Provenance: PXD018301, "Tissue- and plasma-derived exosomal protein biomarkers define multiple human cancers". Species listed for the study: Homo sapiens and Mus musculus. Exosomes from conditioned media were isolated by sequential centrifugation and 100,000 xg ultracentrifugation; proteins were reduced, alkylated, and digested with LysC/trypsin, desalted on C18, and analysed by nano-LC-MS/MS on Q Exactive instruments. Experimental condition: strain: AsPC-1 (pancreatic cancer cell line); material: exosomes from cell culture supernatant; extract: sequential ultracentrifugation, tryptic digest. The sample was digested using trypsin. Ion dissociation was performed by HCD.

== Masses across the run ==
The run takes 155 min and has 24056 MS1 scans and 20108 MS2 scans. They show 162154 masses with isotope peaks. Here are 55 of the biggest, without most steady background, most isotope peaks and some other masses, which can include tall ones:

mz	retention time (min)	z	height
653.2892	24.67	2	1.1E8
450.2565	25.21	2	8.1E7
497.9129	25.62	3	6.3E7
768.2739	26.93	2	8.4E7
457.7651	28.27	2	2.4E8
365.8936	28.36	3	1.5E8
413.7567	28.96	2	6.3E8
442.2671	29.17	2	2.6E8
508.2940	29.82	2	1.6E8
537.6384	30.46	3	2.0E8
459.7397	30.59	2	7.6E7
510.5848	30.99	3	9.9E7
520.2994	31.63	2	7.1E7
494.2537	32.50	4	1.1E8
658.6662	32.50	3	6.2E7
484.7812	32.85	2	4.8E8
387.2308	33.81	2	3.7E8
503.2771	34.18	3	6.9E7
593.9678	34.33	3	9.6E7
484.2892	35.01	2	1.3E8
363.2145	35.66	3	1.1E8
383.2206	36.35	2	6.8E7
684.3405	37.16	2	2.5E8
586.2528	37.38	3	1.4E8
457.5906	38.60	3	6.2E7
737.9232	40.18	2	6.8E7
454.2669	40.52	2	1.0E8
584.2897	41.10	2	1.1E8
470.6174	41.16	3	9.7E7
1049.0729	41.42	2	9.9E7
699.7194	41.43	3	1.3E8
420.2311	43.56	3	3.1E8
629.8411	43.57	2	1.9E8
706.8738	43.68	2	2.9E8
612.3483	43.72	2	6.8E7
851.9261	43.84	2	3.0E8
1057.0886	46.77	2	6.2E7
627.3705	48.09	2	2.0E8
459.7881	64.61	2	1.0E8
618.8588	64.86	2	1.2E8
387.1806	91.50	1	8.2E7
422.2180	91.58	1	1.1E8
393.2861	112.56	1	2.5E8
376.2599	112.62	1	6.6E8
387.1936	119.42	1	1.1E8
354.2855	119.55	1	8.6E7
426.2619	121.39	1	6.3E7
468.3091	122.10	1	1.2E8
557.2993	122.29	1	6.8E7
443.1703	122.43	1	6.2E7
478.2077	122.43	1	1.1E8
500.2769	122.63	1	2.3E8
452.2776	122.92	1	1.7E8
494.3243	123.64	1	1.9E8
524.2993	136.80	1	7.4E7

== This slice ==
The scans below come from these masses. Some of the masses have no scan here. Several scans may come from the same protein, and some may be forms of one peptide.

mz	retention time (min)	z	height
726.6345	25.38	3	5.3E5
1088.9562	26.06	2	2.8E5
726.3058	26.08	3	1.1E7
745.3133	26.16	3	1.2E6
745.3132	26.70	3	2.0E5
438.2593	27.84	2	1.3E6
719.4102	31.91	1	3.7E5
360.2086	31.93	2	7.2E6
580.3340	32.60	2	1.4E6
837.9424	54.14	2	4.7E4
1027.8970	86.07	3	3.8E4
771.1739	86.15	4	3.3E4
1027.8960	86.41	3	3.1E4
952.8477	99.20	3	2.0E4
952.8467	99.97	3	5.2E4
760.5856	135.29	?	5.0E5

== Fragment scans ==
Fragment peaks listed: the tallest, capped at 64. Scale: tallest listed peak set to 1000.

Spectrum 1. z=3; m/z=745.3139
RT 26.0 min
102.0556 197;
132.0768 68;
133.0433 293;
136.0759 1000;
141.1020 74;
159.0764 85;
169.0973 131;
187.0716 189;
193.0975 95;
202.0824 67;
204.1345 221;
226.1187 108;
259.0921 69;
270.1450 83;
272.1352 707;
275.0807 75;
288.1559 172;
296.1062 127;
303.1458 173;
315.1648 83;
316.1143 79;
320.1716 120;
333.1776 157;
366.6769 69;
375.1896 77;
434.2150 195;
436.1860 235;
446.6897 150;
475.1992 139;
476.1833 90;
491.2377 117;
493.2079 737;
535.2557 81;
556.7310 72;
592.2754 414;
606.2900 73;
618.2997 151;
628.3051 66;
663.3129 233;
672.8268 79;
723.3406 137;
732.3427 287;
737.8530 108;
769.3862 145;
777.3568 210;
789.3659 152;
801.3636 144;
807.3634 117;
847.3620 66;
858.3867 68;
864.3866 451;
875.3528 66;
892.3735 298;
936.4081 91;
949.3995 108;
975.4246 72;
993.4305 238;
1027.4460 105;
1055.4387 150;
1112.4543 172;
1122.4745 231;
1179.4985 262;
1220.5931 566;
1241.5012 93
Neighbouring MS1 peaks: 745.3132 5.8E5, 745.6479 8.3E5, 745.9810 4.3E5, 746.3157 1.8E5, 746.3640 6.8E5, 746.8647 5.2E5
Assigned peaks:
  102.0556 immonium E
  133.0433 immonium C(cam)
  136.0759 immonium Y
  159.0764 int GE-CO
  187.0716 int GE
  202.0824 int SN
  204.1345 y1
  259.0921 int EE
  275.0807 int NC(+57.02)
  303.1458 b2-NH3
  315.1648 y2-H2O
  316.1143 int GEE
  320.1716 b2
  333.1776 y2
  366.6769 b6++
  434.2150 b3
  446.6897 b7++
  475.1992 y3-H2O
  476.1833 y3-NH3
  493.2079 y3
  556.7310 b9++
  592.2754 y4
  618.2997 b5
  663.3129 y5
  732.3427 b6
  777.3568 y6
  847.3620 y7-NH3
  864.3866 y7
  875.3528 b7-NH3
  892.3735 b7
  975.4246 y8-H2O
  993.4305 y8
  1027.4460 a8
  1055.4387 b8
  1112.4543 b9
  1122.4745 y9
  1179.4985 y10
  1241.5012 b10
Call: YRNPSNC(+57.02)YGEESNAVC(+57.02)EK(+57.02)
ID confidence: 65%
Could also be: YRNPSNC(+57.02)YGEESNAVC(+57.02)E(+57.02)K (confidence 10%)
Too few site-determining ions to place the modification firmly.

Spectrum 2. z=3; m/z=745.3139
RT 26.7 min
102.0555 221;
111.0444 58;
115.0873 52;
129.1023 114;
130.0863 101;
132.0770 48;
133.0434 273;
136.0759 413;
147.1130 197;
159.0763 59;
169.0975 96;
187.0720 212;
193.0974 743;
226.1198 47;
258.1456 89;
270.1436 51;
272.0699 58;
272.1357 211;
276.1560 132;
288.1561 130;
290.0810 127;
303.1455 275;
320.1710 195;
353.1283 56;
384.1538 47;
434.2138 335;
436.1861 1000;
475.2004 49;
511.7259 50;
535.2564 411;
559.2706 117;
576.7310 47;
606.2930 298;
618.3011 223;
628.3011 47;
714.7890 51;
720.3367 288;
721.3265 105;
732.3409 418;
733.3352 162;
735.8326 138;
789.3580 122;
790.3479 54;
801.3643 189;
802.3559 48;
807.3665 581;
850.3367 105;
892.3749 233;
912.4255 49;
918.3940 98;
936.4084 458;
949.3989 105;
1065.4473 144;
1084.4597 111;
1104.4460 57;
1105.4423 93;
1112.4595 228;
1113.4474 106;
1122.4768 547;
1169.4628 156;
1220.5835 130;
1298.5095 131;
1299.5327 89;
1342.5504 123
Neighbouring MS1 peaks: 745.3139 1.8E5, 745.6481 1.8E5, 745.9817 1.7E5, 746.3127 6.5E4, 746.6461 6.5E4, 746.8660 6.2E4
Assigned peaks: no ion series assigned
Call: unidentified

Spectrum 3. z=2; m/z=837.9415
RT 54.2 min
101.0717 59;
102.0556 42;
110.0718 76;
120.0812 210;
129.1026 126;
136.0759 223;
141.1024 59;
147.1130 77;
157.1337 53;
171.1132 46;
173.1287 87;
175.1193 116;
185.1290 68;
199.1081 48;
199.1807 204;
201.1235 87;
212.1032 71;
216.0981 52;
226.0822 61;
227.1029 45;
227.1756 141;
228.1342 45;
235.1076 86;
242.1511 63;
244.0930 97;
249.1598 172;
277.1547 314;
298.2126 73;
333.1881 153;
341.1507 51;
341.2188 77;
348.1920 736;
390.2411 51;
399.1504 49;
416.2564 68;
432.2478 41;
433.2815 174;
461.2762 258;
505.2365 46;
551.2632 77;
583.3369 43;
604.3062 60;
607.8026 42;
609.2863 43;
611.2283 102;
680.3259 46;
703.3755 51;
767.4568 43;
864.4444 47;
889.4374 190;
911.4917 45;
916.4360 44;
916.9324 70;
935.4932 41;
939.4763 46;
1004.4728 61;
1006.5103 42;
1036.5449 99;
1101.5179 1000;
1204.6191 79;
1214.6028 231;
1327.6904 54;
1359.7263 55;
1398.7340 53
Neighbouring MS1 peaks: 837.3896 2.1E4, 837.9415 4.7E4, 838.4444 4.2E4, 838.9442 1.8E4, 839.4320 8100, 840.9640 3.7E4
Assigned peaks:
  102.0556 immonium E
  136.0759 immonium Y
  157.1337 int AI-CO
  175.1193 y1
  185.1290 int AI
  199.1807 int IL-CO
  227.1756 int IL
  235.1076 int YA
  249.1598 a2
  277.1547 b2
  298.2126 int AIL
  333.1881 y3
  348.1920 b3
  399.1504 int PDGE
  433.2815 a4
  461.2762 b4
  505.2365 y5
  551.2632 y11++
  604.3062 y6
  607.8026 y12++
  703.3755 y7
  889.4374 y9
  1004.4728 y10
  1101.5179 y11
  1214.6028 y12
  1327.6904 y13
  1398.7340 y14
Call: IYAILPDGEVVGDSAR
ID confidence: 99%
Could also be: nothing close

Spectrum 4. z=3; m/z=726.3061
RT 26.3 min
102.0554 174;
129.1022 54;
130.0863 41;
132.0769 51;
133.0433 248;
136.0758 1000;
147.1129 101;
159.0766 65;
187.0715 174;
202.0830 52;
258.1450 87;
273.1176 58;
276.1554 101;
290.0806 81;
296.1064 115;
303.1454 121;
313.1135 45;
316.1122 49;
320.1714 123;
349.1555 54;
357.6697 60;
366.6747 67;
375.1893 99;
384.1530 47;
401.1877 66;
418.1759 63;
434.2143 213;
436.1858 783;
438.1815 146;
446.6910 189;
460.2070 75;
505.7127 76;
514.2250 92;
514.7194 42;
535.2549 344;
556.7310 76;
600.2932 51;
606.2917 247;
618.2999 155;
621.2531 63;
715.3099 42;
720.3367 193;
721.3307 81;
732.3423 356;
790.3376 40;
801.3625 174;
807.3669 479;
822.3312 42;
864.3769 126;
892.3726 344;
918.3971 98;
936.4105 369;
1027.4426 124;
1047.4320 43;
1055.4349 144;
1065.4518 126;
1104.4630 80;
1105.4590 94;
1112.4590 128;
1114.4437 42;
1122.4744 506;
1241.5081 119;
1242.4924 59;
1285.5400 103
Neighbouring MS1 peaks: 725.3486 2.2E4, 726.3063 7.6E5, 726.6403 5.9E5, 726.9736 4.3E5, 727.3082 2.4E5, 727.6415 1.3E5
Assigned peaks:
  102.0554 immonium E
  129.1022 y1-H2O
  130.0863 y1-NH3
  133.0433 immonium C(cam)
  136.0758 immonium Y
  147.1129 y1
  159.0766 int GE-CO
  187.0715 int GE
  202.0830 int SN
  258.1450 y2-H2O
  273.1176 int SNA
  276.1554 y2
  290.0806 int C(+57.02)E
  303.1454 b2-NH3
  316.1122 int GEE
  320.1714 b2
  357.6697 b6-H2O++
  366.6747 b6++
  418.1759 y3-H2O
  434.2143 b3
  436.1858 y3
  438.1815 b7-NH3++
  446.6910 b7++
  535.2549 y4
  556.7310 b9++
  600.2932 b5-H2O
  606.2917 y5
  618.2999 b5
  621.2531 b10++
  715.3099 b6-NH3
  720.3367 y6
  732.3423 b6
  790.3376 y7-NH3
  807.3669 y7
  864.3769 a7
  892.3726 b7
  918.3971 y8-H2O
  936.4105 y8
  1027.4426 a8
  1047.4320 y9-H2O
  1055.4349 b8
  1065.4518 y9
  1104.4630 y10-H2O
  1105.4590 y10-H2O isotope
  1112.4590 b9
  1122.4744 y10
  1241.5081 b10
  1285.5400 y11
Call: YRNPSNC(+57.02)YGEESNAVC(+57.02)EK
ID confidence: 99%
Could also be: nothing close

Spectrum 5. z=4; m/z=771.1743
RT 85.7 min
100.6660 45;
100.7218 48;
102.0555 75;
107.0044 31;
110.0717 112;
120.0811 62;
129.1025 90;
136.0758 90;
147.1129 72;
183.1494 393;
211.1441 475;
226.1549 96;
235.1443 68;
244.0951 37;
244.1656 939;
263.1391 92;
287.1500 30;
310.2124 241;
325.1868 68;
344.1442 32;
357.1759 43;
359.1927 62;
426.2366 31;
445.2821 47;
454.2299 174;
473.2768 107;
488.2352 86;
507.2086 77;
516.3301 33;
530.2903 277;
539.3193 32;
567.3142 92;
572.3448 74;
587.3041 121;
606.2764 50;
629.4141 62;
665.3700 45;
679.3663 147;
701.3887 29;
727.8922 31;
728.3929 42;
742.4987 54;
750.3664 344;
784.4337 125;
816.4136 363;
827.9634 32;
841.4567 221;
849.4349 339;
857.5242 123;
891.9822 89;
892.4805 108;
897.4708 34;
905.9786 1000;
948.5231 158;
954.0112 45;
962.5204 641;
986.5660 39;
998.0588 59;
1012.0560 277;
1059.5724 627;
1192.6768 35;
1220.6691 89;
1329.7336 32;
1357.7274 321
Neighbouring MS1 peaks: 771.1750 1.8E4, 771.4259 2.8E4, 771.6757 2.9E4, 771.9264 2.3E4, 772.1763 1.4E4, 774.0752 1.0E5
Assigned peaks:
  102.0555 immonium E
  110.0717 immonium H
  120.0811 immonium F
  129.1025 y1-H2O
  136.0758 immonium Y
  147.1129 y1
  183.1494 int PL-CO
  211.1441 int PL
  226.1549 y2-H2O
  235.1443 int VY-CO
  244.0951 int NE
  244.1656 y2
  263.1391 int VY
  287.1500 b2-NH3
  310.2124 int LVP
  325.1868 int PLN
  344.1442 int VED
  357.1759 int LNE
  359.1927 y3
  454.2299 int PLNE
  473.2768 int PLVY
  488.2352 y4
  507.2086 int YVED
  516.3301 b4
  530.2903 y9++
  567.3142 int PLNEL
  572.3448 int PLVYV
  587.3041 y5
  629.4141 b5
  679.3663 b11++
  701.3887 int PLVYVE
  727.8922 b12++
  728.3929 b12++ isotope
  742.4987 b6
  750.3664 y6
  784.4337 b13++
  841.4567 b14++
  849.4349 y7
  857.5242 b7
  897.4708 b15-NH3++
  905.9786 b15++
  954.0112 b16-NH3++
  962.5204 y8
  986.5660 b8
  1012.0560 b17++
  1059.5724 y9
  1192.6768 a10
  1220.6691 b10
  1329.7336 a11
  1357.7274 b11
Call: FRIVLLDESFHPLNELVPLVYVEDPK
ID confidence: 99%
Could also be: nothing close

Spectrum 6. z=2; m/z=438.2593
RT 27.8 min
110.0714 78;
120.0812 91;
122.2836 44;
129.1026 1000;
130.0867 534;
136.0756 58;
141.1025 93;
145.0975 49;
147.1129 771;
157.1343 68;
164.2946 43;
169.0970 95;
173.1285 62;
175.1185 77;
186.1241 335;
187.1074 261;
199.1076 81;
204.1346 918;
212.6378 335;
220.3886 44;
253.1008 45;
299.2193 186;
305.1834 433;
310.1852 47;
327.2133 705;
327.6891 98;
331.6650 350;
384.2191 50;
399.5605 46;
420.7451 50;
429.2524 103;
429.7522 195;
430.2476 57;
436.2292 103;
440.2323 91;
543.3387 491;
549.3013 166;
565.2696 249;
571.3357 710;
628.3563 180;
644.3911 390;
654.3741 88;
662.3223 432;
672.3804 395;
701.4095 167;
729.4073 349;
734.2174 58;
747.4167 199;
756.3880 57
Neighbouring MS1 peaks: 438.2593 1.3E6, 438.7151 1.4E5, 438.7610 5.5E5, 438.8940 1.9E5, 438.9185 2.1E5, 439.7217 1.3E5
Assigned peaks:
  120.0812 immonium F
  129.1026 y1-H2O
  130.0867 y1-NH3
  147.1129 y1
  186.1241 y2-H2O
  187.1074 y2-NH3
  204.1346 y2
  212.6378 b4++
  299.2193 a3
  305.1834 y3
  310.1852 b3-NH3
  327.2133 b3
  327.6891 b6-H2O++
  429.2524 precursor-H2O++
  429.7522 precursor-NH3++
  543.3387 a5
  549.3013 y5
  571.3357 b5
  644.3911 a6
  654.3741 b6-H2O
  672.3804 b6
  701.4095 y7-H2O
  729.4073 b7
Call: RGIPFTGK
ID confidence: 99%
Could also be: nothing close

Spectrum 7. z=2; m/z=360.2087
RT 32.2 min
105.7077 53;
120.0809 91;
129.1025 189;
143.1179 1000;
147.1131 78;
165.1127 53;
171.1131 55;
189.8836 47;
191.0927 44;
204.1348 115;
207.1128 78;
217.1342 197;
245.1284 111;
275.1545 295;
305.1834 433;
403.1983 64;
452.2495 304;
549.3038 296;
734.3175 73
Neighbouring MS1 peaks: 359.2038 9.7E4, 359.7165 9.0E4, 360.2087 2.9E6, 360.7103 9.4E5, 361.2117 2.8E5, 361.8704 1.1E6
Against scan 6, the neutral mass is about 156.10 Da lighter. The peaks in common include that scan's y1, y2, y3 and y5. Shifted by that mass: that scan's b3 to 171.1131 (b2 here).
Assigned peaks:
  120.0809 immonium F
  129.1025 y1-H2O
  143.1179 a2
  147.1131 y1
  171.1131 b2
  204.1348 y2
  217.1342 int PF-CO
  245.1284 int PF
  275.1545 y5++
  305.1834 y3
  403.1983 int PFTG
  452.2495 y4
  549.3038 y5
Call: GIPFTGK
ID confidence: 99%
Could also be: nothing close

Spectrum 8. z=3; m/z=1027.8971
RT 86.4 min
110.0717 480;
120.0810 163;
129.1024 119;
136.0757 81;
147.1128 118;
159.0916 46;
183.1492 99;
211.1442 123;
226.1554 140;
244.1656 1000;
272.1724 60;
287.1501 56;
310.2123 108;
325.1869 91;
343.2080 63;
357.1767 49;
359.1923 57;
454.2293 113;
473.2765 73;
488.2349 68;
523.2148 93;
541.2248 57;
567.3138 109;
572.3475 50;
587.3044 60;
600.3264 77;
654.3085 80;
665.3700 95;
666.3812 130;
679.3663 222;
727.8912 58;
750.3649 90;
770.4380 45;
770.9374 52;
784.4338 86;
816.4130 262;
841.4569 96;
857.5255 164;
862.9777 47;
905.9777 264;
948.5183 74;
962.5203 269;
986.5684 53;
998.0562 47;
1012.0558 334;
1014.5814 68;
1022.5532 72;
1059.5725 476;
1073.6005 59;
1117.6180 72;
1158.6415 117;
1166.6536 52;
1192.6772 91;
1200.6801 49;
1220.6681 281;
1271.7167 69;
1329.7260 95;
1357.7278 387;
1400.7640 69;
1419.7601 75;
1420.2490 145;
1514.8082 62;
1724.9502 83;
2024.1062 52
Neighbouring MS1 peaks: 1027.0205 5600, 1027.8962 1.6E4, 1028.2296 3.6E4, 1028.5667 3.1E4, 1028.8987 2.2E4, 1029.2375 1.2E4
Same neutral mass as scan 5, in a different charge state. Shared peaks include scan 5's y1, y2, y3, y4, y5, y6, y8 and y9.
Assigned peaks:
  110.0717 immonium H
  120.0810 immonium F
  129.1024 y1-H2O
  136.0757 immonium Y
  147.1128 y1
  183.1492 int PL-CO
  211.1442 int PL
  226.1554 y2-H2O
  244.1656 y2
  287.1501 b2-NH3
  310.2123 int LVP
  325.1869 int PLN
  357.1767 int LNE
  359.1923 y3
  454.2293 int PLNE
  473.2765 int PLVY
  488.2349 y4
  567.3138 int PLNEL
  572.3475 int PLVYV
  587.3044 y5
  666.3812 int PLNELV
  679.3663 b11++
  727.8912 b12++
  750.3649 y6
  784.4338 b13++
  841.4569 b14++
  857.5255 b7
  862.9777 y15++
  905.9777 b15++
  962.5203 y8
  986.5684 b8
  1012.0558 b17++
  1059.5725 y9
  1073.6005 b9
  1158.6415 y10
  1166.6536 b20++
  1192.6772 a10
  1220.6681 b10
  1271.7167 y11
  1329.7260 a11
  1357.7278 b11
  1400.7640 y12
  1419.7601 b24++
  1514.8082 y13
  1724.9502 y15
Call: FRIVLLDESFHPLNELVPLVYVEDPK
ID confidence: 99%
Could also be: nothing close

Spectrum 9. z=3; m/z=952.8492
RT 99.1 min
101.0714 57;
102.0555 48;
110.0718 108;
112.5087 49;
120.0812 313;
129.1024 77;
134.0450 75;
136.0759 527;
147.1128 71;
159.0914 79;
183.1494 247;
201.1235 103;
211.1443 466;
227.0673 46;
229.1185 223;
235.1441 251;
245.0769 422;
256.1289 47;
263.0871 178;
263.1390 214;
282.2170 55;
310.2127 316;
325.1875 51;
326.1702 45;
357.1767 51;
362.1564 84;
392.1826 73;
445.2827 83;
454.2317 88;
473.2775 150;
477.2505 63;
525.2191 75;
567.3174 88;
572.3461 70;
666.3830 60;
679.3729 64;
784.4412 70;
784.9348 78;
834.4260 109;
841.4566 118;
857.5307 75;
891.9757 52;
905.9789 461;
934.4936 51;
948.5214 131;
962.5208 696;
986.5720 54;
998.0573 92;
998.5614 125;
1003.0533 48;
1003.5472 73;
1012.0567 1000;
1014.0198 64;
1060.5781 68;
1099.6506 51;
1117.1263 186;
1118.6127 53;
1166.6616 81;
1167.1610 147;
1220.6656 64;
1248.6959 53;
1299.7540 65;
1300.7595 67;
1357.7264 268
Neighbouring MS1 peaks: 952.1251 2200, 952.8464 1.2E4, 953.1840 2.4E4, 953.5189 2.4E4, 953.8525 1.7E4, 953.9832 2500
Relative to scan 5, the neutral mass is about 225.14 Da lighter. The peaks in common include that scan's b8, b10, b11, b11++, b13++, b14++, b15++ and b17++. Shifted by that mass: scan 5's y3 to 134.0450 (y1 here), y4 to 263.0871 (y2 here), y5 to 362.1564 (y3 here), y6 to 525.2191 (y4 here), y9 to 834.4260 (y7 here).
Assigned peaks:
  102.0555 immonium E
  110.0718 immonium H
  120.0812 immonium F
  134.0450 y1
  136.0759 immonium Y
  183.1494 int PL-CO
  201.1235 int LD-CO
  211.1443 int PL
  229.1185 int LD
  235.1441 int VY-CO
  245.0769 y2-H2O
  263.0871 y2
  263.1390 int VY
  310.2127 int LVP
  325.1875 int PLN
  357.1767 int LNE
  362.1564 y3
  392.1826 int YVE
  454.2317 int PLNE
  473.2775 int PLVY
  525.2191 y4
  567.3174 int PLNEL
  572.3461 int PLVYV
  666.3830 int PLNELV
  679.3729 b11++
  784.4412 b13++
  834.4260 y7
  841.4566 b14++
  857.5307 b7
  905.9789 b15++
  962.5208 b16++
  986.5720 b8
  1003.0533 b17-H2O++
  1003.5472 b17-NH3++
  1012.0567 b17++
  1060.5781 b18++
  1117.1263 b19++
  1166.6616 b20++
  1167.1610 b20++ isotope
  1220.6656 b10
  1357.7264 b11
Call: FRIVLLDESFHPLNELVPLVYVED
ID confidence: 99%
Could also be: nothing close

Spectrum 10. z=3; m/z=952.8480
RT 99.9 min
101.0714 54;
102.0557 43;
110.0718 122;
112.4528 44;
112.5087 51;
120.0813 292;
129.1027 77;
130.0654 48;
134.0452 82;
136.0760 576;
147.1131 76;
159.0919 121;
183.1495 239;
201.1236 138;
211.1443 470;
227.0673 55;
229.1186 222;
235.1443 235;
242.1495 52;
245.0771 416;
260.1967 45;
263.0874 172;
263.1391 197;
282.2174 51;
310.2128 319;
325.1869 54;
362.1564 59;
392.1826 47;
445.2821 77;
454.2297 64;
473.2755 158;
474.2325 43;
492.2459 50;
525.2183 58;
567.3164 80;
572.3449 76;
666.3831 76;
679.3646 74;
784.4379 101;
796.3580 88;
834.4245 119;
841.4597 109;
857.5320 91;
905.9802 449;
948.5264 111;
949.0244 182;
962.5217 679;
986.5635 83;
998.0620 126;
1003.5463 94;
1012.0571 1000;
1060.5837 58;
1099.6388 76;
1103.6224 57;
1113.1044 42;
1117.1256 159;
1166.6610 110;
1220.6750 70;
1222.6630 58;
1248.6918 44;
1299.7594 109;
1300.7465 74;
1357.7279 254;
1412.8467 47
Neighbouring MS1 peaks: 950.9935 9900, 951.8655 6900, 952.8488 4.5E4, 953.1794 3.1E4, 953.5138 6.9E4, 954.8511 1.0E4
The same precursor as scan 9. Shared peaks include that scan's b18++, b19++, b20++, y1, y2, y3, y4 and y7.
Assigned peaks:
  102.0557 immonium E
  110.0718 immonium H
  120.0813 immonium F
  134.0452 y1
  136.0760 immonium Y
  183.1495 int PL-CO
  201.1236 int LD-CO
  211.1443 int PL
  229.1186 int LD
  235.1443 int VY-CO
  245.0771 y2-H2O
  263.0874 y2
  263.1391 int VY
  310.2128 int LVP
  325.1869 int PLN
  362.1564 y3
  392.1826 int YVE
  454.2297 int PLNE
  473.2755 int PLVY
  525.2183 y4
  567.3164 int PLNEL
  572.3449 int PLVYV
  666.3831 int PLNELV
  679.3646 b11++
  784.4379 b13++
  834.4245 y7
  841.4597 b14++
  857.5320 b7
  905.9802 b15++
  962.5217 b16++
  986.5635 b8
  1003.5463 b17-NH3++
  1012.0571 b17++
  1060.5837 b18++
  1117.1256 b19++
  1166.6610 b20++
  1220.6750 b10
  1357.7279 b11
Call: FRIVLLDESFHPLNELVPLVYVED
ID confidence: 99%
Could also be: nothing close

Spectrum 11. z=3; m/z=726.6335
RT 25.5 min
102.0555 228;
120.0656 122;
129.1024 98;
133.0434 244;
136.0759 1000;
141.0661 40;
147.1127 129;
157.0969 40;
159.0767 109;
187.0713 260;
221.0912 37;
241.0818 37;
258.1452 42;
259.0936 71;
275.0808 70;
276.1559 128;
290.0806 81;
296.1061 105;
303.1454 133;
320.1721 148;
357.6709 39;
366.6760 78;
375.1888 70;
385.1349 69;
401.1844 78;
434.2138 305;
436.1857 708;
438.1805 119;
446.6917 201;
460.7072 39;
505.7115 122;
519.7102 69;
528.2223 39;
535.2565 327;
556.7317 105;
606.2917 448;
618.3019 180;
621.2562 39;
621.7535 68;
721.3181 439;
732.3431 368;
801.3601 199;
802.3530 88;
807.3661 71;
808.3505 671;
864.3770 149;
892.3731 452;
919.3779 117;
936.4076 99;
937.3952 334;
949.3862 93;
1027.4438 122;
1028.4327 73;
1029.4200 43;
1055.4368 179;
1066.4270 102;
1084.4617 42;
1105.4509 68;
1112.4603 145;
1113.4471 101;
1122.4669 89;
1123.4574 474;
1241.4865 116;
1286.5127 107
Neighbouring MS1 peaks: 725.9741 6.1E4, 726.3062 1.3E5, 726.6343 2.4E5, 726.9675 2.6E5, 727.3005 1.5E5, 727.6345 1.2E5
Relative to scan 4, the neutral mass is about 0.98 Da heavier. The peaks in common include that scan's b9, b9++, b10++, y1, y2, y3, y4 and y5. Shifted by that mass: that scan's y6 to 721.3181, y7 to 808.3505, y8 to 937.3952, y9 to 1066.4270, y10 to 1123.4574.
Assigned peaks:
  102.0555 immonium E
  129.1024 y1-H2O
  133.0434 immonium C(cam)
  136.0759 immonium Y
  147.1127 y1
  159.0767 int GE-CO
  187.0713 int GE
  221.0912 int YG
  241.0818 int EE-H2O
  258.1452 y2-H2O
  259.0936 int EE
  275.0808 int NC(+57.02)
  276.1559 y2
  290.0806 int C(+57.02)E
  303.1454 b2-NH3
  320.1721 b2
  357.6709 b6-H2O++
  366.6760 b6++
  434.2138 b3
  436.1857 y3
  438.1805 b7-NH3++
  446.6917 b7++
  519.7102 b8-NH3++
  528.2223 b8++
  535.2565 y4
  556.7317 b9++
  606.2917 y5
  618.3019 b5
  621.2562 b10++
  721.3181 y6
  732.3431 b6
  808.3505 y7
  864.3770 a7
  892.3731 b7
  919.3779 y8-H2O
  937.3952 y8
  1027.4438 a8
  1055.4368 b8
  1066.4270 y9
  1084.4617 a9
  1105.4509 y10-H2O
  1112.4603 b9
  1123.4574 y10
  1286.5127 y11
Call: YRNPSNC(+57.02)YGEESN(+0.98)AVC(+57.02)EK
ID confidence: 99%
Could also be: nothing close

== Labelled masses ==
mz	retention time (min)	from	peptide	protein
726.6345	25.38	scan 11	YRNPSNC(+57.02)YGEESN(+0.98)AVC(+57.02)EK	A2M of Bos taurus, a contaminant
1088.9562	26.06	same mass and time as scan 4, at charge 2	YRNPSNC(+57.02)YGEESNAVC(+57.02)EK	A2M of Bos taurus, a contaminant
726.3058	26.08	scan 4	YRNPSNC(+57.02)YGEESNAVC(+57.02)EK	A2M of Bos taurus, a contaminant
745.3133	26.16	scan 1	YRNPSNC(+57.02)YGEESNAVC(+57.02)EK(+57.02) (uncertain)	A2M of Bos taurus, a contaminant, if the peptide is right
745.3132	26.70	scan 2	unassigned	-
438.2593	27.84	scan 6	RGIPFTGK	A2M of Bos taurus, a contaminant
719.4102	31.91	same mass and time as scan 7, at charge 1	GIPFTGK	A2M of Bos taurus, a contaminant
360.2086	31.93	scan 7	GIPFTGK	A2M of Bos taurus, a contaminant
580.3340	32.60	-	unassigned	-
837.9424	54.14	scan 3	IYAILPDGEVVGDSAR	A2M of Bos taurus, a contaminant
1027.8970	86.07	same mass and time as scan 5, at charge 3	FRIVLLDESFHPLNELVPLVYVEDPK	A2M of Bos taurus, a contaminant
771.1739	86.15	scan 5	FRIVLLDESFHPLNELVPLVYVEDPK	A2M of Bos taurus, a contaminant
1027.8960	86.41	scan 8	FRIVLLDESFHPLNELVPLVYVEDPK	A2M of Bos taurus, a contaminant
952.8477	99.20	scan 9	FRIVLLDESFHPLNELVPLVYVED	A2M of Bos taurus, a contaminant
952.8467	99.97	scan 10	FRIVLLDESFHPLNELVPLVYVED	A2M of Bos taurus, a contaminant
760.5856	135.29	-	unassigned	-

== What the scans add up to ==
- Scans 3, 4, 5, 6, 7, 8, 9, 10 and 11: 6 peptides of Alpha-2-macroglobulin (A2M, Q7SIH1, Bos taurus), a common contaminant. These scans cover residues 146-171, 272-289, 361-368 and 542-557 of its 1510 residues. Scan 1 may belong here too.